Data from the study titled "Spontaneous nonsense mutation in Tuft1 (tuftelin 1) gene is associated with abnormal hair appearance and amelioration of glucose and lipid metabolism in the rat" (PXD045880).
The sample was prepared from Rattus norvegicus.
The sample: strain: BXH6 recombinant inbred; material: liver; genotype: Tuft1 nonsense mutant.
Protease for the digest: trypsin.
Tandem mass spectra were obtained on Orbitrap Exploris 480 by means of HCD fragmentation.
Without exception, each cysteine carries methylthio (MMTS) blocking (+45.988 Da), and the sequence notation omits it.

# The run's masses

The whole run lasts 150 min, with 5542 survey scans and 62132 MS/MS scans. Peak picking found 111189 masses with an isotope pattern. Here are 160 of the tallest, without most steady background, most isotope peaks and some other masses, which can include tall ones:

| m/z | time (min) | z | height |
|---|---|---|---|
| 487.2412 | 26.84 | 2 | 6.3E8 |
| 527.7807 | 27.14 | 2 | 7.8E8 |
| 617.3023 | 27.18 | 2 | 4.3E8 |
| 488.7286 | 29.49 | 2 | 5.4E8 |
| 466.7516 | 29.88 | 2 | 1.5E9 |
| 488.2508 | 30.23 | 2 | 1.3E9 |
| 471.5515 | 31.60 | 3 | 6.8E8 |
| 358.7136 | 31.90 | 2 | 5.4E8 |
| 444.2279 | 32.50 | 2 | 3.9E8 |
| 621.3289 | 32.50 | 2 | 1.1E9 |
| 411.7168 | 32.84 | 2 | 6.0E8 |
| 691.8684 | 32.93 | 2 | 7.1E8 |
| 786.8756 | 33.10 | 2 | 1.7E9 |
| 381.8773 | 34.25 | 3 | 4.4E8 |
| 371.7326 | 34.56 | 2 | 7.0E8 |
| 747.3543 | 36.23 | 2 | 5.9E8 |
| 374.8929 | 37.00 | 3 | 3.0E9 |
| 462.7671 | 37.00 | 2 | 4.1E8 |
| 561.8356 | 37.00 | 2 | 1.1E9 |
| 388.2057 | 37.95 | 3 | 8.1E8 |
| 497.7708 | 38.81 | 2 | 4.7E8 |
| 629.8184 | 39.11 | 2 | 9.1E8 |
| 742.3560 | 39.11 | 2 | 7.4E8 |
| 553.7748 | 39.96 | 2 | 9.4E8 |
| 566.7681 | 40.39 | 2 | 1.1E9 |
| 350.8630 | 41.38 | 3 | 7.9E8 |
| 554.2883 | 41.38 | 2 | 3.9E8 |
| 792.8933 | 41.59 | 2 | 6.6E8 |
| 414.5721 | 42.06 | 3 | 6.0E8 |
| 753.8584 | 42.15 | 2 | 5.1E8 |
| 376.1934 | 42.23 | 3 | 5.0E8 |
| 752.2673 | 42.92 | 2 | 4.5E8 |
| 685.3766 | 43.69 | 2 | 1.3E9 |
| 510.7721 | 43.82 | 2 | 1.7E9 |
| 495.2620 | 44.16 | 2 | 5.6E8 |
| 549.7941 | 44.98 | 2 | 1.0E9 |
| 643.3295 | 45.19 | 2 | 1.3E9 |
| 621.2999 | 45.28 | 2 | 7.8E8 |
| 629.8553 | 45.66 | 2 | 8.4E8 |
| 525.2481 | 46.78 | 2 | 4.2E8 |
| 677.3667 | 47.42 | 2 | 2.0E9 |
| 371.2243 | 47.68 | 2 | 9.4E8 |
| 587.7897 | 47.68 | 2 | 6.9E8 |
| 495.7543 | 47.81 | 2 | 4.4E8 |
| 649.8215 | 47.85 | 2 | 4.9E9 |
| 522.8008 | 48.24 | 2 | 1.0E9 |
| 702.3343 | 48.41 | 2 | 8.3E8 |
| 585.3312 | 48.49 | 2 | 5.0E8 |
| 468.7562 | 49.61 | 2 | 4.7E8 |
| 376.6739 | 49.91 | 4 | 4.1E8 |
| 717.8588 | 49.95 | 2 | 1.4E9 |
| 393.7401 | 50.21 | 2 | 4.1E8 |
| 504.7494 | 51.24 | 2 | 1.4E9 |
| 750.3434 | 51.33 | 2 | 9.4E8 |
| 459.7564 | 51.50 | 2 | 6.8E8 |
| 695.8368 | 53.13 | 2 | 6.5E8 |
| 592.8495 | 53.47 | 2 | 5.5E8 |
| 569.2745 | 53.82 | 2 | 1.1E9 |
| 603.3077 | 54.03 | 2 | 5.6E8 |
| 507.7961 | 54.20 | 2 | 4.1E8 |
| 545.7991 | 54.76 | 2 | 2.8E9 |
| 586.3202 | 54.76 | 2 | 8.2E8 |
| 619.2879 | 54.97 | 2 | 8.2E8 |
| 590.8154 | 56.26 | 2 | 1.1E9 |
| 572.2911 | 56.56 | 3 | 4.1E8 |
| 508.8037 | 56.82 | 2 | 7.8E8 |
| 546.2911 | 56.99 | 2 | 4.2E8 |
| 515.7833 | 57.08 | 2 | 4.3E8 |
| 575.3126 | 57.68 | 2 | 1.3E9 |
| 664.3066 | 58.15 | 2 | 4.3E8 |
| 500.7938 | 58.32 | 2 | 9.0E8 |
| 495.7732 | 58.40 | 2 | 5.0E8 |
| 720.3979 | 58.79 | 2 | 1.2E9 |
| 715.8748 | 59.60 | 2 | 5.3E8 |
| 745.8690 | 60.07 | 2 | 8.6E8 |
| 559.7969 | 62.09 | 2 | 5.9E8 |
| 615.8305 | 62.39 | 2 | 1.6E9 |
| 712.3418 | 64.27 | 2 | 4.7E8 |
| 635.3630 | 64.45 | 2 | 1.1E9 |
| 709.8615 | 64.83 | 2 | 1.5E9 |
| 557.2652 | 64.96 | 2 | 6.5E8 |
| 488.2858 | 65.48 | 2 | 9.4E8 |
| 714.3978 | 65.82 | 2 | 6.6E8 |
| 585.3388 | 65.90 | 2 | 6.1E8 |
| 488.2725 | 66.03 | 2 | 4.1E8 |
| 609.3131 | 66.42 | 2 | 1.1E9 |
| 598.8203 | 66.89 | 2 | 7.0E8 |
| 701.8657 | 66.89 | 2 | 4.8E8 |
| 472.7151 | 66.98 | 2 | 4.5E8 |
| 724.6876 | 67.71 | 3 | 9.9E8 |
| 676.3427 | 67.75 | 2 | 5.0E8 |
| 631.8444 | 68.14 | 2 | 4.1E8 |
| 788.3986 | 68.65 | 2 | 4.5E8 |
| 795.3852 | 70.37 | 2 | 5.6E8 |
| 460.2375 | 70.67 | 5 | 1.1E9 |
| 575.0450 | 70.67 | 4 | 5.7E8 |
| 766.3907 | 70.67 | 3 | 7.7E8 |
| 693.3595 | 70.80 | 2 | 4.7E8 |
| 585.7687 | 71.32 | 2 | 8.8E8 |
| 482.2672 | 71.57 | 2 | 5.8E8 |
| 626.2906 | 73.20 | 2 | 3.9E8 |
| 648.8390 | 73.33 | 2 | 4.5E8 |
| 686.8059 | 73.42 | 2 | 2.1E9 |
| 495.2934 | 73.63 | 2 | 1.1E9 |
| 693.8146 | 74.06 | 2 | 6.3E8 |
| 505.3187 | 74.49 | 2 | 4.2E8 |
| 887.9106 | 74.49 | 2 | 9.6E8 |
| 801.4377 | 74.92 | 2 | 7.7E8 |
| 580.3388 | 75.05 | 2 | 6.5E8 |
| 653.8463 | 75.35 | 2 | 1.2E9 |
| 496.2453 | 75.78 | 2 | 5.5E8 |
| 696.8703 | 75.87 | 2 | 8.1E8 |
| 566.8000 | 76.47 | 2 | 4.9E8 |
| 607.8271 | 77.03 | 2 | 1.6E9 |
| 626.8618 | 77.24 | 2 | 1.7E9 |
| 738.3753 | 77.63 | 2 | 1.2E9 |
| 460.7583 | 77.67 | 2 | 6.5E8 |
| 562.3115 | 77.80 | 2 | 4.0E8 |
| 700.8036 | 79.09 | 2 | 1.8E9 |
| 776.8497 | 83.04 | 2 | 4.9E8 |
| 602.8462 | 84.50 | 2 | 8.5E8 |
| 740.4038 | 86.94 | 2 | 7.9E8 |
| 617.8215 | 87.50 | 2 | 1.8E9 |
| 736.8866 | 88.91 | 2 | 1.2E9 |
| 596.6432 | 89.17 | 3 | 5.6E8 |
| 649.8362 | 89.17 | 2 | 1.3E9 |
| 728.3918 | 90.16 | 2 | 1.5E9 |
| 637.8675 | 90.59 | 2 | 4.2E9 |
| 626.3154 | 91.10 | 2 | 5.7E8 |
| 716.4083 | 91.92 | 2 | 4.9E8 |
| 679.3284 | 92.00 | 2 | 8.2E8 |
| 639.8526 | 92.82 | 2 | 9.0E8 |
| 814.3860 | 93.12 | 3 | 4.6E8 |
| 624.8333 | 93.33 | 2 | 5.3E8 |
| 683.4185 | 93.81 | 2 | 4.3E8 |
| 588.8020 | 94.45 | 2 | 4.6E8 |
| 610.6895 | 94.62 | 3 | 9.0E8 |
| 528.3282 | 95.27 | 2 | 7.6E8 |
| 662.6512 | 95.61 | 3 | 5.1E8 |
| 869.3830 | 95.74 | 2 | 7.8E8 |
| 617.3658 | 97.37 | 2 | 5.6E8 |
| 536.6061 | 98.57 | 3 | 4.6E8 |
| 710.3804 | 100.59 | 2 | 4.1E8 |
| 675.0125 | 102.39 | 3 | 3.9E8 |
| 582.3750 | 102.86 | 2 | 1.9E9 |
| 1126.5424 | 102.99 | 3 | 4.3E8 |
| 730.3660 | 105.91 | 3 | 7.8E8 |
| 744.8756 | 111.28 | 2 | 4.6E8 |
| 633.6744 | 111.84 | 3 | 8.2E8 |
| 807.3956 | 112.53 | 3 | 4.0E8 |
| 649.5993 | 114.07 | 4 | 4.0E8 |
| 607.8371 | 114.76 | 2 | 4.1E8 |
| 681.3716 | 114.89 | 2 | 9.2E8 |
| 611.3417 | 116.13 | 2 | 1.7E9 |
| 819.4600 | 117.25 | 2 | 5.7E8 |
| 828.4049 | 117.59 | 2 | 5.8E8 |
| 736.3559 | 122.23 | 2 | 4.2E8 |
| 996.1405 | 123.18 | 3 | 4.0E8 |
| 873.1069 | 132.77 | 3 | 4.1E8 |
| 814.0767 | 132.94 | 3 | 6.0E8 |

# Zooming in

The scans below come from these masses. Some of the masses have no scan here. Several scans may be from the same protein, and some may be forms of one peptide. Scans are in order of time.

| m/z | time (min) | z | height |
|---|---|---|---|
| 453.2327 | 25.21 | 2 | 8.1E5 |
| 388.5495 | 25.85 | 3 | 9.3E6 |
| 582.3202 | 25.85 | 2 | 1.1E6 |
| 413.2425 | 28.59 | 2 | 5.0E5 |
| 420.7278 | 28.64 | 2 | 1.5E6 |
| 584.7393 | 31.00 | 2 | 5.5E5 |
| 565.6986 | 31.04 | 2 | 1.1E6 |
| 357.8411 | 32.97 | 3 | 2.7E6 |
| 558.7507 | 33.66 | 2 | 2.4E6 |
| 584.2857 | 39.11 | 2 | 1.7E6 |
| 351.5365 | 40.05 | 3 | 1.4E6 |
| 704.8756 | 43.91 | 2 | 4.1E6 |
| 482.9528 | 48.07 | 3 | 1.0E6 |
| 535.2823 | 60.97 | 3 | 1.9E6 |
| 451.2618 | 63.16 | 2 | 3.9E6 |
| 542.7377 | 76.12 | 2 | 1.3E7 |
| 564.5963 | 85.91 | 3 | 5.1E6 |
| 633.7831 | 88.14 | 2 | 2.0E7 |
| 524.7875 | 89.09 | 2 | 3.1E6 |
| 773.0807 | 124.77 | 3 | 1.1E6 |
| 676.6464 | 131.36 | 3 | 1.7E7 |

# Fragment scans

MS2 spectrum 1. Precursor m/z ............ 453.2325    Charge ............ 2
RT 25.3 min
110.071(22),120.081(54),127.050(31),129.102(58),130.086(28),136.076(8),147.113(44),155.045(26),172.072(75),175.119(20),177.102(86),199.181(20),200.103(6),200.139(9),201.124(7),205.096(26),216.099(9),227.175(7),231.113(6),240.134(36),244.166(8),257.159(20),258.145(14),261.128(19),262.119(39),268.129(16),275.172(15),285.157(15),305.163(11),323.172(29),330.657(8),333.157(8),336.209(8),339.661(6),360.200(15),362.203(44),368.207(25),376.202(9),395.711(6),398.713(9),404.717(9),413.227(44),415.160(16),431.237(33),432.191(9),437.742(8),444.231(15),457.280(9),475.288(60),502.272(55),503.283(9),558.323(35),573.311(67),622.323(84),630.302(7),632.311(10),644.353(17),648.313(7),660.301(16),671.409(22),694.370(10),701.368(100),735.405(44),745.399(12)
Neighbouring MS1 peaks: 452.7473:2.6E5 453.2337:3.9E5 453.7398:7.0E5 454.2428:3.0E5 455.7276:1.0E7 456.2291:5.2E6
Explained peaks: 175.119 [y1 +R] | 360.200 [y3 +GQ] | 431.237 [y4 +A] | 502.272 [y5 +A] | 573.311 [y6 +A] | 644.353 [y7 +A] | 701.368 [y8 +G] | 205.096 [b2 +GF] | 262.119 [b3 +G] | 333.157 [b4 +A] | 413.227 [y4-18] | 177.102 [a2] | 305.163 [a4] | 444.231 [prec-18^2] | 200.103 [internal GAA] | 120.081 [immonium F]
ID: GFGAAAAGQR, 0.99
Apparently also in the isolation window: GNIM(ox)LSQK (2+, m/z 453.74): 147.113 [y1] | 172.072 [b2] | 275.172 [y2] | 285.157 [b3] | 362.203 [y3] | 432.191 [b4] | 475.288 [y4] | 622.323 [y5] | 632.311 [b6] | 735.405 [y6]

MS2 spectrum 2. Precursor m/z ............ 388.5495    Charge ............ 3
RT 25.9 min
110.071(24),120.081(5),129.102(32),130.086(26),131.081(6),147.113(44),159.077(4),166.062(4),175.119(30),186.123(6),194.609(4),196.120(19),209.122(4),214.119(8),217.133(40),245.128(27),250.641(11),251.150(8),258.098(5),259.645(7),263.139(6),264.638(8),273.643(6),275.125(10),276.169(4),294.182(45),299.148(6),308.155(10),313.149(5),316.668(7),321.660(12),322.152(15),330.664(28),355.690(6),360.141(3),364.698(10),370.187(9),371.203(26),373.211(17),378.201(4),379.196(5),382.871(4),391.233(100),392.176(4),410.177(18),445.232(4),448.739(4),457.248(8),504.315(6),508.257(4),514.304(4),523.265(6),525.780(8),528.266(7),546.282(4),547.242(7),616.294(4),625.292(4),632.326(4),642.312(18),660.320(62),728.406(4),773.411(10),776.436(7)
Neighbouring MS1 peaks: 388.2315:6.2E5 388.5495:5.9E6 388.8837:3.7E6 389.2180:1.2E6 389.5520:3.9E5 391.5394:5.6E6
Explained peaks: 147.113 [y1 +K] | 294.182 [y2 +F] | 391.233 [y3 +P] | 196.120 [y3^2] | 504.315 [y4 +I] | 776.436 [y7 +GTN] | 457.248 [y8^2 +H] | 525.780 [y9^2 +H] | 251.150 [b2 +LH] | 194.609 [b3^2 +H] | 445.232 [b4 +G] | 546.282 [b5 +T] | 273.643 [b5^2] | 660.320 [b6 +N] | 330.664 [b6^2] | 773.411 [b7 +I] | 129.102 [y1-18] | 130.086 [y1-17] | 276.169 [y2-18] | 448.739 [y8-17^2] | 528.266 [b5-18] | 264.638 [b5-18^2] | 642.312 [b6-18] | 321.660 [b6-18^2] | 322.152 [b6-17^2] | 378.201 [b7-18^2] | 632.326 [a6] | 382.871 [prec-17^3] | 131.081 [internal GT-28] | 159.077 [internal GT] | 217.133 [internal PF-28] | 245.128 [internal PF] | 275.125 [internal HH] | 410.177 [internal HGTN] | 110.071 [immonium H] | 120.081 [immonium F]
ID: LHHGTNIPFK, 0.99

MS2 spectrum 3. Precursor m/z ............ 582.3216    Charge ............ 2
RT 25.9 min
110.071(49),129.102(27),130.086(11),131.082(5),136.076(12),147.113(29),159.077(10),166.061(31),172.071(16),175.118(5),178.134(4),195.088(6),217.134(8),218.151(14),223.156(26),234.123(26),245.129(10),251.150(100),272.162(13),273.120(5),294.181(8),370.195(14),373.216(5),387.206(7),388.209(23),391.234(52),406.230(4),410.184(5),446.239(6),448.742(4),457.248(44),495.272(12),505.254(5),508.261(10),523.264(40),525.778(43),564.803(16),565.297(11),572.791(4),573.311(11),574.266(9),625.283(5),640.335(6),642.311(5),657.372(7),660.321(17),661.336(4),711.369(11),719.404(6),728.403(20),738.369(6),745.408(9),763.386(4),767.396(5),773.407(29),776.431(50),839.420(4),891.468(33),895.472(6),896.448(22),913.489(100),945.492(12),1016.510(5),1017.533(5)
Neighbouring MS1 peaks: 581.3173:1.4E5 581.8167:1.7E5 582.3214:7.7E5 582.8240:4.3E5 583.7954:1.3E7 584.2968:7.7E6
The same neutral mass as scan 2, in a different charge state and at about the same time. Recurring here: scan 2's b6, b7, y1, y2, y3, y7, y8^2 and y9^2.
Explained peaks: 147.113 [y1 +K] | 294.181 [y2 +F] | 391.234 [y3 +P] | 719.404 [y6 +TNI] | 776.431 [y7 +G] | 913.489 [y8 +H] | 457.248 [y8^2] | 525.778 [y9^2 +H] | 251.150 [b2 +LH] | 388.209 [b3 +H] | 660.321 [b6 +GTN] | 773.407 [b7 +I] | 387.206 [b7^2] | 1017.533 [b9 +PF] | 129.102 [y1-18] | 130.086 [y1-17] | 895.472 [y8-18] | 370.195 [b3-18] | 642.311 [b6-18] | 223.156 [a2] | 745.408 [a7] | 573.311 [prec-18^2] | 131.082 [internal GT-28] | 159.077 [internal GT] | 195.088 [internal HG] | 217.134 [internal PF-28] | 245.129 [internal PF] | 273.120 [internal GTN] | 110.071 [immonium H]
ID: LHHGTNIPFK, 0.99

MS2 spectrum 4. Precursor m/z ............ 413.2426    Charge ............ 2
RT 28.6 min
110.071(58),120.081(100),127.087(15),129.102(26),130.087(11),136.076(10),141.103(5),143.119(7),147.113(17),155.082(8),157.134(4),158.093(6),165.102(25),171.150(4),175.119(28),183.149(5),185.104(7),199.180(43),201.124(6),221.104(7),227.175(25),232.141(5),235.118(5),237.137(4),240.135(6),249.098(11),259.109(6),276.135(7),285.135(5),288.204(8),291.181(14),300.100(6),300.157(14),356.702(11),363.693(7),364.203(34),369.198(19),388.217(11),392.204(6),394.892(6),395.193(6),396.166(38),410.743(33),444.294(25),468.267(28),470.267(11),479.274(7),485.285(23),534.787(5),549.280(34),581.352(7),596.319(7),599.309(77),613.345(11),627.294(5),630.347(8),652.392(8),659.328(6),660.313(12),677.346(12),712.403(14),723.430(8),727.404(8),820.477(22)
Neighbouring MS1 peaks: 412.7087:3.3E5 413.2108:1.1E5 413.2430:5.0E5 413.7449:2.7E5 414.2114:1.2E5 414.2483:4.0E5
Explained peaks: 175.119 [y1 +R] | 232.141 [y2 +G] | 369.198 [y3 +H] | 468.267 [y4 +V] | 599.309 [y5 +M] | 300.157 [y5^2] | 712.403 [y6 +L] | 356.702 [y6^2] | 227.175 [b2 +LL] | 158.093 [y1-17] | 199.180 [a2] | 110.071 [immonium H]
ID: LLMVHGR, 0.99

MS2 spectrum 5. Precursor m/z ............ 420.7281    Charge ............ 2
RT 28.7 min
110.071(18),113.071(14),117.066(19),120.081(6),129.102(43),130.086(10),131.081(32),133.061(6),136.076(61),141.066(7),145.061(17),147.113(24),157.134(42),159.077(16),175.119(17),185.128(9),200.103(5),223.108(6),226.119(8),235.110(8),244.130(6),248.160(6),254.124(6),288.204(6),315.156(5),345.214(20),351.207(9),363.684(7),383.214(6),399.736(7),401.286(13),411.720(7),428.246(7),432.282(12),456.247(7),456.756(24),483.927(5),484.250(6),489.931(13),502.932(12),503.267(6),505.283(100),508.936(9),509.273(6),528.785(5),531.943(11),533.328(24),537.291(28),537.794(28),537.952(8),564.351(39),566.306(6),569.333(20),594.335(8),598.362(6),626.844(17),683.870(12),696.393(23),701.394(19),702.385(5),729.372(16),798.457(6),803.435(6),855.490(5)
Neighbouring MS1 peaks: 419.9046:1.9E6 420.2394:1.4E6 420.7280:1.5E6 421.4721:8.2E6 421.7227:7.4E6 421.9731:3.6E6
Explained peaks: 147.113 [y1 +K] | 432.282 [y4 +TAL] | 533.328 [y5 +T] | 696.393 [y6 +Y] | 145.061 [b2 +GS] | 129.102 [y1-18] | 130.086 [y1-17] | 383.214 [y7-18^2] | 117.066 [a2] | 411.720 [prec-18^2] | 136.076 [immonium Y]
ID: GSYTTALK, 0.95

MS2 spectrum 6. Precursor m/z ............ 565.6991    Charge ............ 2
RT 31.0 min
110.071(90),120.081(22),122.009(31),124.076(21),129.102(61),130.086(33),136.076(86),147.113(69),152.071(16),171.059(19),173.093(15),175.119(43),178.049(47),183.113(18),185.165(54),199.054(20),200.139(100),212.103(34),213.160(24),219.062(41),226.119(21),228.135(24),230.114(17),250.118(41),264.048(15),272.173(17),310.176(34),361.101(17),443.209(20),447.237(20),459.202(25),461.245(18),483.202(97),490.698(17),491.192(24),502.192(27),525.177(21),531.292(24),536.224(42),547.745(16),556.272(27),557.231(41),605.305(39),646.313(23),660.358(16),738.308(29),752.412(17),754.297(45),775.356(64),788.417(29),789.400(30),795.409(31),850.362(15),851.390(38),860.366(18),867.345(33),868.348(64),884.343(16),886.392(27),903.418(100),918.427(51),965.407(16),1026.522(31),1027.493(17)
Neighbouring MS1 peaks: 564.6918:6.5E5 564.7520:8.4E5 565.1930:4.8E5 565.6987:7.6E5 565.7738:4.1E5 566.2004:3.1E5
Explained peaks: 175.119 [y1 +R] | 461.245 [y4 +TQG] | 738.308 [y6 +CQ] | 867.345 [y7 +E] | 264.048 [b2 +NC]
ID: NCECQTQGR, 0.90

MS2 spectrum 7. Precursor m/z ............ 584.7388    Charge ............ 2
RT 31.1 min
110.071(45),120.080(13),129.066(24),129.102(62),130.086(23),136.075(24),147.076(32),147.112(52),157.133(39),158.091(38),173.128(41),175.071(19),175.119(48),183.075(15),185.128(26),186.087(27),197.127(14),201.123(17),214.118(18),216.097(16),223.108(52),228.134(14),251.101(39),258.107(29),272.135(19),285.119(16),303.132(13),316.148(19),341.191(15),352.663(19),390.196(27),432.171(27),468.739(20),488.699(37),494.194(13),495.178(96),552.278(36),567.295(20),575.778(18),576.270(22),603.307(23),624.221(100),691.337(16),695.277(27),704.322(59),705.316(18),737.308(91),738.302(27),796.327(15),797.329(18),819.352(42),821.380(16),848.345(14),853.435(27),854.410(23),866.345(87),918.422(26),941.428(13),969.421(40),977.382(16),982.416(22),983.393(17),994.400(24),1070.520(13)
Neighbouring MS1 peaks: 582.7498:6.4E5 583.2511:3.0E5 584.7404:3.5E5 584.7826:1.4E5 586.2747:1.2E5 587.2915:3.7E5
Explained peaks: 175.119 [y1 +R] | 495.178 [y4 +GNC] | 624.221 [y5 +E] | 737.308 [y6 +L] | 866.345 [y7 +E] | 994.400 [y8 +Q] | 175.071 [b2 +SS] | 303.132 [b3 +Q] | 432.171 [b4 +E] | 158.091 [y1-17] | 848.345 [y7-18] | 977.382 [y8-17] | 488.699 [y8-18^2] | 285.119 [b3-18] | 147.076 [a2]
ID: SSQELEGNCR, 0.99

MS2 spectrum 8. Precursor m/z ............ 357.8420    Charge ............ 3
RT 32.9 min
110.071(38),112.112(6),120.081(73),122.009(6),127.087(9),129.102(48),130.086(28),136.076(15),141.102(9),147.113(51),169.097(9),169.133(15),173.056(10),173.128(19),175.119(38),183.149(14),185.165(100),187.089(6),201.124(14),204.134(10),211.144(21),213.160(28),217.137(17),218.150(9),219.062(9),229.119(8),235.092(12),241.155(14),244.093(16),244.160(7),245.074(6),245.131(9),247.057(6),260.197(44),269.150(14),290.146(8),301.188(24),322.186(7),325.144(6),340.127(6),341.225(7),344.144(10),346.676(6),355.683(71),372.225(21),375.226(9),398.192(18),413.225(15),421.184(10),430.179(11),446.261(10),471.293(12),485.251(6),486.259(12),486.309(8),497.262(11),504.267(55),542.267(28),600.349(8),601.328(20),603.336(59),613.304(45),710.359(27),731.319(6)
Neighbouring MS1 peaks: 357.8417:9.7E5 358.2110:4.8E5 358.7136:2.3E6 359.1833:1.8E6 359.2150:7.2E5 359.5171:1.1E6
Explained peaks: 175.119 [y1 +R] | 413.225 [y3 +TH] | 542.267 [y4 +E] | 613.304 [y5 +A] | 710.359 [y6 +P] | 355.683 [y6^2] | 430.179 [y7^2 +C] | 213.160 [b2 +VL] | 346.676 [y6-18^2] | 344.144 [b3-18] | 185.165 [a2] | 110.071 [immonium H]
ID: VLCPAETHR, 0.99

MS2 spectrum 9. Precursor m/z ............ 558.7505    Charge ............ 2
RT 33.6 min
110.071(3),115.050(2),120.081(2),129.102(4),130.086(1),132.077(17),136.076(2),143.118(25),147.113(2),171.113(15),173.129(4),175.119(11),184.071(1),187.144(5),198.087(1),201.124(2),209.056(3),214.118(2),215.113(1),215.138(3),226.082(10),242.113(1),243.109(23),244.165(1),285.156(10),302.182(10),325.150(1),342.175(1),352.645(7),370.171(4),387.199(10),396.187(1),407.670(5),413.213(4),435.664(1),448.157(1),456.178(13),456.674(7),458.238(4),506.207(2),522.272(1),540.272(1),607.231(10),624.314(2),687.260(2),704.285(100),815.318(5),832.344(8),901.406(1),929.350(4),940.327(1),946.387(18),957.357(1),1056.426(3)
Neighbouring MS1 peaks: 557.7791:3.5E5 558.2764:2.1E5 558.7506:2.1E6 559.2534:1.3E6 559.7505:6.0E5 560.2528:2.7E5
Explained peaks: 175.119 [y1 +R] | 387.199 [y3 +PD] | 458.238 [y4 +A] | 607.231 [y5 +C] | 704.285 [y6 +P] | 352.645 [y6^2] | 832.344 [y7 +Q] | 946.387 [y8 +N] | 171.113 [b2 +AV] | 285.156 [b3 +N] | 413.213 [b4 +Q] | 370.171 [y3-17] | 687.260 [y6-17] | 815.318 [y7-17] | 407.670 [y7-18^2] | 396.187 [b4-17] | 143.118 [a2] | 214.118 [internal VN] | 215.113 [internal NQ-28] | 243.109 [internal NQ] | 342.175 [internal VNQ]
ID: AVNQPCAPDR, 0.99

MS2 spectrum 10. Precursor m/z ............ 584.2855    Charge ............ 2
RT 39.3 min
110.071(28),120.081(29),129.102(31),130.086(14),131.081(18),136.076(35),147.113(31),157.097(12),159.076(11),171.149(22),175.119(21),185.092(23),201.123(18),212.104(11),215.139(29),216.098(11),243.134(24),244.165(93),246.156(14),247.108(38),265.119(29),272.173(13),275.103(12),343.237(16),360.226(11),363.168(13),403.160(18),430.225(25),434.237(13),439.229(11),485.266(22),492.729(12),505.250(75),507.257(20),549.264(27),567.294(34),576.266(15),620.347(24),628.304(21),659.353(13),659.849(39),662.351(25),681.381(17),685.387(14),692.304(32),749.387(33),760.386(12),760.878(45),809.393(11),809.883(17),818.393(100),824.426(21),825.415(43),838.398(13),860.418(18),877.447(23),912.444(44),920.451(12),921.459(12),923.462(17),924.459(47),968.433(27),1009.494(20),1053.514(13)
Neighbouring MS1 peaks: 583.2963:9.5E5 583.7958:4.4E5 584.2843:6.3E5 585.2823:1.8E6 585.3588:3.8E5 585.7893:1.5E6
Explained peaks: 175.119 [y1 +R] | 434.237 [y4 +SAT] | 549.264 [y5 +D] | 662.351 [y6 +L] | 825.415 [y7 +Y] | 912.444 [y8 +S] | 1009.494 [y9 +P] | 505.250 [y9^2] | 159.076 [b2 +SA] | 131.081 [a2] | 576.266 [internal PSYLD] | 136.076 [immonium Y]
ID: SAPSYLDSATR, 0.99

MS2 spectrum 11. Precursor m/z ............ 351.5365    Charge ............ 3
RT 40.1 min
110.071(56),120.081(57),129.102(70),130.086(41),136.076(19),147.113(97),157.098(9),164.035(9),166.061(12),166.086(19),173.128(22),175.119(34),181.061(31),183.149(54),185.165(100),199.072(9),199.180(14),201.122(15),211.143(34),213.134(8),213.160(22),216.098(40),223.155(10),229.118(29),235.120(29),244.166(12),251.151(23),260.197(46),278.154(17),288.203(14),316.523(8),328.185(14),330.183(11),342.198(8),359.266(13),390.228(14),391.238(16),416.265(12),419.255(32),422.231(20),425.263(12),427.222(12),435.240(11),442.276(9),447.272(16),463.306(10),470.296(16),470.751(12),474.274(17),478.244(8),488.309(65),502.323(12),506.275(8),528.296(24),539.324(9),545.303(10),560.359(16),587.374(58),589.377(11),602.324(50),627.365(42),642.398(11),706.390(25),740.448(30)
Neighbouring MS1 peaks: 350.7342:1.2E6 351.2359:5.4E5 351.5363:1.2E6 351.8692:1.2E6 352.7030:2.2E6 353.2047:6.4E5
Explained peaks: 147.113 [y1 +K] | 278.154 [y2 +M] | 391.238 [y3 +L] | 528.296 [y4 +H] | 627.365 [y5 +V] | 740.448 [y6 +L] | 419.255 [y7^2 +P] | 216.098 [b2 +SQ] | 129.102 [y1-18] | 130.086 [y1-17] | 199.072 [b2-17] | 447.272 [internal PLVH] | 463.306 [internal LVHL] | 560.359 [internal PLVHL] | 110.071 [immonium H]
ID: SQPLVHLMK, 0.99

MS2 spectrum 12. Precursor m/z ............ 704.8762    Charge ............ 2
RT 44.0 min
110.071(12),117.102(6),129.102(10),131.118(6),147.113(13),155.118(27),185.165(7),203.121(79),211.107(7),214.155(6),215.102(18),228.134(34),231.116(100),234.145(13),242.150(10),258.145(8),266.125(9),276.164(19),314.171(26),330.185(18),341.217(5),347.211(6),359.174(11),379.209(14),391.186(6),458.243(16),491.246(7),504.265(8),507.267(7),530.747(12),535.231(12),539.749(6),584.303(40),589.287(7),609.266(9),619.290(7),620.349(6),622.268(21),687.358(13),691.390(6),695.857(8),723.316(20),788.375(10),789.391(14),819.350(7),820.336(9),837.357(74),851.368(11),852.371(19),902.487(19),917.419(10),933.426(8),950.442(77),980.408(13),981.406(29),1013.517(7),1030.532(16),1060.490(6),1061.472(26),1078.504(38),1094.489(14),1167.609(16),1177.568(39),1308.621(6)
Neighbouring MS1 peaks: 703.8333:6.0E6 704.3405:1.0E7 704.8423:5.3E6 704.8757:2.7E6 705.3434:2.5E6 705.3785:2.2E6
Explained peaks: 147.113 [y1 +K] | 391.186 [y3 +DE] | 504.265 [y4 +L] | 619.290 [y5 +D] | 789.391 [y7 +AV] | 902.487 [y8 +L] | 1030.532 [y9 +Q] | 1167.609 [y10 +H] | 584.303 [y10^2] | 242.150 [b2 +LQ] | 379.209 [b3 +H] | 507.267 [b4 +Q] | 620.349 [b5 +L] | 691.390 [b6 +A] | 129.102 [y1-18] | 258.145 [y2-18] | 1013.517 [y9-17] | 214.155 [a2] | 110.071 [immonium H]
ID: LQHQLAVDLDEK, 0.99
Apparently also in the isolation window: VMVQINTSGEDSK (2+, m/z 704.34): 231.116 [b2] | 234.145 [y2] | 330.185 [b3] | 458.243 [b4] | 535.231 [y5] | 622.268 [y6] | 723.316 [y7] | 837.357 [y8] | 950.442 [y9] | 1078.504 [y10] | 1177.568 [y11]

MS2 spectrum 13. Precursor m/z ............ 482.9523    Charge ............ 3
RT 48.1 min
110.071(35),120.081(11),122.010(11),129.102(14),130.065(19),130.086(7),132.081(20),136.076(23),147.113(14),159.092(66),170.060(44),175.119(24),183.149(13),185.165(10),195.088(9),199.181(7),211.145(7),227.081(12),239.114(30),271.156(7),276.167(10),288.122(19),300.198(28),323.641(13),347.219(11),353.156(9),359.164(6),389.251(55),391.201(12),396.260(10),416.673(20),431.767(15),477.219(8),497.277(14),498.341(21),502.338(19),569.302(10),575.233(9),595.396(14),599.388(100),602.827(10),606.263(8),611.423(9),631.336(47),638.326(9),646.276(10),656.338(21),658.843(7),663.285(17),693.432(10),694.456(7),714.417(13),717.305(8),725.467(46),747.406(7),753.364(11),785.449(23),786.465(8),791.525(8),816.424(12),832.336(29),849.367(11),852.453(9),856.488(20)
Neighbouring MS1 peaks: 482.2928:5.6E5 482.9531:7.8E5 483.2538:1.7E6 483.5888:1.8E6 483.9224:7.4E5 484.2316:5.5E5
Explained peaks: 147.113 [y1 +K] | 595.396 [y5] | 694.456 [y6 +V] | 791.525 [y7 +P] | 396.260 [y7^2] | 359.164 [b3 +DSR] | 569.302 [b5 +PL] | 656.338 [b6 +S] | 852.453 [b8 +PV] | 129.102 [y1-18] | 130.086 [y1-17] | 638.326 [b6-18] | 110.071 [immonium H]
ID: DSRPLSPVLHVVK, 0.90

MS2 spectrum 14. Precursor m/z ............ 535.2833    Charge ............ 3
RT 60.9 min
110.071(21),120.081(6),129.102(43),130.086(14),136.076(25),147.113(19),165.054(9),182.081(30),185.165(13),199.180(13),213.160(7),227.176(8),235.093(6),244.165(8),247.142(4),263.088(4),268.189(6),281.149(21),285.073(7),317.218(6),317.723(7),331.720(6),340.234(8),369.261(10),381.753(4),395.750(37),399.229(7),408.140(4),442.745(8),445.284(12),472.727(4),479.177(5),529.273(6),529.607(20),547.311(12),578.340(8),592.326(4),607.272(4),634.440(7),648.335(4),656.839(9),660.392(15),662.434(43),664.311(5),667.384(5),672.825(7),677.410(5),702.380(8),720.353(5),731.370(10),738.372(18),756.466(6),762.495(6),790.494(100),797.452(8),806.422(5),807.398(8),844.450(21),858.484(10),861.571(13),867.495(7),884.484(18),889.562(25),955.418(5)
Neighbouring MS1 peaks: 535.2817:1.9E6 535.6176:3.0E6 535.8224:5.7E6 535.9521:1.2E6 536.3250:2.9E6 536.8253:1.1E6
Explained peaks: 147.113 [y1 +K] | 317.218 [y3 +GL] | 547.311 [y5 +TE] | 660.392 [y6 +L] | 797.452 [y7 +H] | 399.229 [y7^2] | 884.484 [y8 +S] | 442.745 [y8^2] | 656.839 [y12^2] | 738.372 [y13^2 +Y] | 607.272 [b5] | 720.353 [b6 +I] | 472.727 [b8^2 +SH] | 529.273 [b9^2 +L] | 672.825 [b12^2 +TEG] | 129.102 [y1-18] | 130.086 [y1-17] | 664.311 [b12-17^2] | 529.607 [prec-17^3] | 408.140 [internal YED] | 479.177 [internal YEDA] | 110.071 [immonium H] | 136.076 [immonium Y]
ID: KYEDAISHLTEGLK, 0.99

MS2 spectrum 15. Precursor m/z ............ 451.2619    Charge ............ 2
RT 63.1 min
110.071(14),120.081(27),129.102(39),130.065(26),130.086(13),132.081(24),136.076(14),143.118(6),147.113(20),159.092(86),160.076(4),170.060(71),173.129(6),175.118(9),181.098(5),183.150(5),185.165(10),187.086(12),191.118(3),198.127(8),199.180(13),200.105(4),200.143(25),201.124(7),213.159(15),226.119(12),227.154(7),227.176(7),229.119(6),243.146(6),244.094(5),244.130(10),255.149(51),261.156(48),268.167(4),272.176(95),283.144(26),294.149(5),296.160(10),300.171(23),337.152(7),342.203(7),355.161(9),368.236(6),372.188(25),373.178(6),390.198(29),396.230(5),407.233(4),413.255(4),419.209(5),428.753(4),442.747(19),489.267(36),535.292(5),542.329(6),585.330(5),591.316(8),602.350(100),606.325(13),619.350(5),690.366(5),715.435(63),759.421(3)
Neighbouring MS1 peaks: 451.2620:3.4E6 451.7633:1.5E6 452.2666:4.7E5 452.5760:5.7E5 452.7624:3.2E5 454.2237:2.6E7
Explained peaks: 147.113 [y1 +K] | 261.156 [y2 +N] | 390.198 [y3 +E] | 489.267 [y4 +V] | 602.350 [y5 +L] | 715.435 [y6 +L] | 300.171 [b2 +WL] | 413.255 [b3 +L] | 129.102 [y1-18] | 130.086 [y1-17] | 243.146 [y2-18] | 244.130 [y2-17] | 372.188 [y3-18] | 585.330 [y5-17] | 272.176 [a2] | 442.747 [prec-17^2] | 185.165 [internal LV-28] | 199.180 [internal LL-28] | 201.124 [internal VE-28] | 213.159 [internal LV] | 227.176 [internal LL] | 229.119 [internal VE] | 244.094 [internal EN] | 342.203 [internal LVE] | 159.092 [immonium W]
ID: WLLVENK, 0.99

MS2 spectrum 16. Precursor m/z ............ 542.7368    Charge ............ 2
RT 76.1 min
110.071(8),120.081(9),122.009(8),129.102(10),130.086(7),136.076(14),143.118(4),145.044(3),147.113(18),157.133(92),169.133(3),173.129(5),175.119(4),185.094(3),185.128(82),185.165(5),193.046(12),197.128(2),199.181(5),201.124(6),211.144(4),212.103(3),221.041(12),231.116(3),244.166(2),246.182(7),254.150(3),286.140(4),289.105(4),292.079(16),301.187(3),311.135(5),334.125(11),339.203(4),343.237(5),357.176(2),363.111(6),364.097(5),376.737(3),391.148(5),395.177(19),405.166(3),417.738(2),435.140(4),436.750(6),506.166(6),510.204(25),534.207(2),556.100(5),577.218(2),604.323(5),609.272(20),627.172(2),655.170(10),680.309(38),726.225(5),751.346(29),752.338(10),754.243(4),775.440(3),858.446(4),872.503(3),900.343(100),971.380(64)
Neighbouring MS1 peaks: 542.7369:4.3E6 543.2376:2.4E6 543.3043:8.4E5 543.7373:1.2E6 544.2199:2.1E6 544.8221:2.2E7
Explained peaks: 147.113 [y1 +K] | 246.182 [y2 +V] | 395.177 [y3 +C] | 510.204 [y4 +D] | 609.272 [y5 +V] | 680.309 [y6 +A] | 751.346 [y7 +A] | 900.343 [y8 +C] | 971.380 [y9 +A] | 185.128 [b2 +IA] | 334.125 [b3 +C] | 405.166 [b4 +A] | 129.102 [y1-18] | 130.086 [y1-17] | 157.133 [a2] | 193.046 [internal AC-28] | 221.041 [internal AC] | 286.140 [internal AVD] | 292.079 [internal ACA] | 357.176 [internal AAVD] | 364.097 [internal VDC] | 391.148 [internal CAAV] | 435.140 [internal AVDC]
ID: IACAAVDCVK, 0.99

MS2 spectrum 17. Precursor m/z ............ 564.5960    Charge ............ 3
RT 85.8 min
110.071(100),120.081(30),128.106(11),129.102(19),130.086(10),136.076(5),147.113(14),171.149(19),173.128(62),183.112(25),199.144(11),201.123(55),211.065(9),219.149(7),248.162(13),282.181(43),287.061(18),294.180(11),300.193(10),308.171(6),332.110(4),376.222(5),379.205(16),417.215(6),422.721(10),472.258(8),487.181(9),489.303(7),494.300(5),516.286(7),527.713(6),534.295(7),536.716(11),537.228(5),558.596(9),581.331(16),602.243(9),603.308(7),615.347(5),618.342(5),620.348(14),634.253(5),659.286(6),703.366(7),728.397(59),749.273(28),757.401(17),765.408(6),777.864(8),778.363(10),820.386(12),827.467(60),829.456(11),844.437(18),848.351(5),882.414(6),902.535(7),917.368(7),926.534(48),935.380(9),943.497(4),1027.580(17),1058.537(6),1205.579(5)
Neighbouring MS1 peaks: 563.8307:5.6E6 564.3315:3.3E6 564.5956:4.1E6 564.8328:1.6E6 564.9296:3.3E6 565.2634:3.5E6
Explained peaks: 147.113 [y1 +K] | 248.162 [y2 +T] | 376.222 [y3 +Q] | 489.303 [y4 +L] | 620.348 [y5 +M] | 757.401 [y6 +H] | 379.205 [y6^2] | 844.437 [y7 +S] | 422.721 [y7^2] | 943.497 [y8 +V] | 472.258 [y8^2] | 1058.537 [y9 +D] | 1205.579 [y10 +F] | 603.308 [y10^2] | 703.366 [y12^2 +SL] | 777.864 [y13^2 +C] | 287.061 [b2 +HC] | 487.181 [b4 +SL] | 634.253 [b5 +F] | 749.273 [b6 +D] | 848.351 [b7 +V] | 935.380 [b8 +S] | 536.716 [b9^2 +H] | 602.243 [b10^2 +M] | 129.102 [y1-18] | 130.086 [y1-17] | 917.368 [b8-18] | 527.713 [b9-18^2] | 558.596 [prec-18^3] | 110.071 [immonium H] | 120.081 [immonium F] | 778.363 [y13^2 M+1]
ID: HCSLFDVSHMLQTK, 0.99
Apparently also in the isolation window: VTVVFSTVFK (2+, m/z 563.83): 201.123 [b2] | 294.180 [y2] | 300.193 [b3] | 494.300 [y4] | 581.331 [y5] | 728.397 [y6] | 827.467 [y7] | 926.534 [y8] | 1027.580 [y9]

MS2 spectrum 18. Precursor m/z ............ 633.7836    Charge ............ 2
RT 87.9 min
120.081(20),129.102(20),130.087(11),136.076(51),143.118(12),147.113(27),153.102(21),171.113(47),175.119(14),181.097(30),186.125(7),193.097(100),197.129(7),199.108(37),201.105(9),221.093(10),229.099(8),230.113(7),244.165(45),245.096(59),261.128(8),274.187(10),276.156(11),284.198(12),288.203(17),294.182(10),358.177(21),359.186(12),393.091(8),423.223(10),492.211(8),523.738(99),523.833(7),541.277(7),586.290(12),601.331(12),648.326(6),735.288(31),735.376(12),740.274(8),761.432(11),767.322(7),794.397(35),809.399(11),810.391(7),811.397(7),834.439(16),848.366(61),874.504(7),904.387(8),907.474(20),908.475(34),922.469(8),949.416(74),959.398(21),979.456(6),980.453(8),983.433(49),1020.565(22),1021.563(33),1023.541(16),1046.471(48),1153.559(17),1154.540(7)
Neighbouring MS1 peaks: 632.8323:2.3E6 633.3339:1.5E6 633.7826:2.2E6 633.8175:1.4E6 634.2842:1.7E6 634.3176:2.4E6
Explained peaks: 147.113 [y1 +K] | 276.156 [y2 +E] | 423.223 [y3 +F] | 586.290 [y4 +Y] | 735.288 [y5 +C] | 848.366 [y6 +I] | 949.416 [y7 +T] | 1046.471 [y8 +P] | 523.738 [y8^2] | 221.093 [b2 +GY] | 129.102 [y1-18] | 130.087 [y1-17] | 193.097 [a2] | 171.113 [internal PT-28] | 181.097 [internal PT-18] | 199.108 [internal PT] | 120.081 [immonium F] | 136.076 [immonium Y]
ID: GYPTICYFEK, 0.99

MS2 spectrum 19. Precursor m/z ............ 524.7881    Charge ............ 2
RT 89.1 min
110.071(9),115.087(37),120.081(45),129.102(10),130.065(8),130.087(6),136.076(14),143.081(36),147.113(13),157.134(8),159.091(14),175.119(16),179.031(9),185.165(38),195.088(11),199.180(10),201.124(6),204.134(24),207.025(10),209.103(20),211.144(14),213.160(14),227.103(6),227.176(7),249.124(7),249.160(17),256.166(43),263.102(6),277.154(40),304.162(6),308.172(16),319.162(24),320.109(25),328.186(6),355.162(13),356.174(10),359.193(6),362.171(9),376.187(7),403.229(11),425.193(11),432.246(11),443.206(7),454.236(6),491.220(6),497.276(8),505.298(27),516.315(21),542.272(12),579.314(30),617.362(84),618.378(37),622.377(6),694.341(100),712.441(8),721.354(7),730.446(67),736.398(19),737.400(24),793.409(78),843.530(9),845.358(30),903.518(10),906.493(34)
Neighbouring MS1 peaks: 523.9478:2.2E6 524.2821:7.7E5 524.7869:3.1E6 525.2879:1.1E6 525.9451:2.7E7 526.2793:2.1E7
Explained peaks: 147.113 [y1 +K] | 204.134 [y2 +G] | 319.162 [y3 +D] | 432.246 [y4 +L] | 579.314 [y5 +F] | 694.341 [y6 +D] | 793.409 [y7 +V] | 906.493 [y8 +L] | 143.081 [b2 +AA] | 256.166 [b3 +L] | 129.102 [y1-18] | 130.087 [y1-17] | 115.087 [a2] | 328.186 [internal LVD] | 362.171 [internal VDF] | 376.187 [internal DFL] | 120.081 [immonium F]
ID: AALVDFLDGK, 0.99
Apparently also in the isolation window: GCILTLVER (2+, m/z 525.28): 175.119 [y1] | 207.025 [b2] | 304.162 [y2] | 320.109 [b3] | 403.229 [y3] | 516.315 [y4] | 617.362 [y5] | 730.446 [y6] | 843.530 [y7]

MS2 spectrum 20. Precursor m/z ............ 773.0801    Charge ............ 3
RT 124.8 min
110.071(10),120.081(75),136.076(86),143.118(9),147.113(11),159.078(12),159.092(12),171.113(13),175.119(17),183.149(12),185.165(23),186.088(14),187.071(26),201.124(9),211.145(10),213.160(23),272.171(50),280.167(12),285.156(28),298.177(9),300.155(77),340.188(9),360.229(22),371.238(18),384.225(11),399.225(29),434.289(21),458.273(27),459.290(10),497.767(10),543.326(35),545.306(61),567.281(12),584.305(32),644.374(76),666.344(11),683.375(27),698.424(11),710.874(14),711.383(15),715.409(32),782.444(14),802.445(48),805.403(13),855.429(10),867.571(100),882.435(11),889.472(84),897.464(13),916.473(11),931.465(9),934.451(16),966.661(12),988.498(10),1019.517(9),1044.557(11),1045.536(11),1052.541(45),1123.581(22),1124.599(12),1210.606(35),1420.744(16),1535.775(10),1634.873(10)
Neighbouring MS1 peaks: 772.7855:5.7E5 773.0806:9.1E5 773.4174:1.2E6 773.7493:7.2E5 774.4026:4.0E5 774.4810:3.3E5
Explained peaks: 175.119 [y1 +R] | 272.171 [y2 +P] | 371.238 [y3 +V] | 458.273 [y4 +S] | 545.306 [y5 +S] | 644.374 [y6 +V] | 715.409 [y7 +A] | 802.445 [y8 +S] | 889.472 [y9 +S] | 1052.541 [y10 +Y] | 1123.581 [y11 +A] | 1210.606 [y12 +S] | 1420.744 [y14 +PL] | 710.874 [y14^2] | 1535.775 [y15 +D] | 187.071 [b2 +DA] | 300.155 [b3 +L] | 399.225 [b4 +V] | 584.305 [b6 +NA] | 683.375 [b7 +V] | 782.444 [b8 +V] | 897.464 [b9 +D] | 567.281 [b6-17] | 666.344 [b7-17] | 159.078 [a2] | 143.118 [internal AV-28] | 171.113 [internal AV] | 183.149 [internal PL-28] | 185.165 [internal LV-28] | 186.088 [internal NA] | 201.124 [internal LS] | 211.145 [internal PL] | 213.160 [internal LV] | 280.167 [internal PLS-18] | 285.156 [internal VNA] | 298.177 [internal PLS] | 384.225 [internal VNAV] | 136.076 [immonium Y]
ID: DALVNAVVDPLSAYSSAVSSVPR, 0.90

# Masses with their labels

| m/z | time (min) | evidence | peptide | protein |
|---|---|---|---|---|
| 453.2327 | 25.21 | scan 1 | GFGAAAAGQR | Mfsd4b3 |
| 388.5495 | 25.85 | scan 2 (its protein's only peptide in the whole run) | LHHGTNIPFK | Lamtor4 (rests on one peptide) |
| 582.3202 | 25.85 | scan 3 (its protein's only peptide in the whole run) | LHHGTNIPFK | Lamtor4 (rests on one peptide) |
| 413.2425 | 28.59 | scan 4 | LLMVHGR | Atp9a |
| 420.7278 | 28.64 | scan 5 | GSYTTALK | Skic3 |
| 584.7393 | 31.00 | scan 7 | SSQELEGNCR | Itgb2 |
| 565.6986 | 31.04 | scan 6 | NCECQTQGR | Itgb2 |
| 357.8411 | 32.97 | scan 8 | VLCPAETHR | Vwa8 |
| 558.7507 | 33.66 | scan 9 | AVNQPCAPDR | Vwa8 |
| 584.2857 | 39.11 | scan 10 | SAPSYLDSATR | Ppp6r1 |
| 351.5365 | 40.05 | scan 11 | SQPLVHLMK | Sec24b |
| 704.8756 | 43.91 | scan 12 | LQHQLAVDLDEK | Nxpe4 |
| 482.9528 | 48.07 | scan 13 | DSRPLSPVLHVVK | Sec24b |
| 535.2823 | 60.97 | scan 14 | KYEDAISHLTEGLK | Skic3 |
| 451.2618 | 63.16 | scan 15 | WLLVENK | Vwa8 |
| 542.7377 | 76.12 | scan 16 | IACAAVDCVK | Pdia5 |
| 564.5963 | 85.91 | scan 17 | HCSLFDVSHMLQTK | Amt |
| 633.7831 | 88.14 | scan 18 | GYPTICYFEK | Pdia5 |
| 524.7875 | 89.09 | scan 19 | AALVDFLDGK | Skic3 |
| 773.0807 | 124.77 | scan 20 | DALVNAVVDPLSAYSSAVSSVPR | Sec24b |
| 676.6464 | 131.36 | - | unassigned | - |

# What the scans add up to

- Scans 5, 14 and 19: 3 peptides of SKI3 subunit of superkiller complex (Skic3, D3ZL50). These scans cover residues 287-300, 612-619 and 682-691 of its 1563 residues.
- Scans 6 and 7: 2 peptides of Integrin beta (Itgb2, A0A9K3Y824). These scans cover residues 480-498 of its 768 residues.
- Scans 8, 9 and 15: 3 peptides of von Willebrand factor A domain-containing protein 8 (Vwa8, A0A0G2K3W1). These scans cover residues 410-419, 1062-1070 and 1279-1285 of its 1905 residues.
- Scans 11, 13 and 20: 3 peptides of SEC24 homolog B, COPII coat complex component (Sec24b, A0ABK0LR69). These scans cover residues 1056-1078, 1123-1131 and 1235-1247 of its 1284 residues.
- Scans 16 and 18: 2 peptides of Protein disulfide-isomerase A5 (Pdia5, Q5I0H9). These scans cover residues 224-233 and 447-456 of its 517 residues.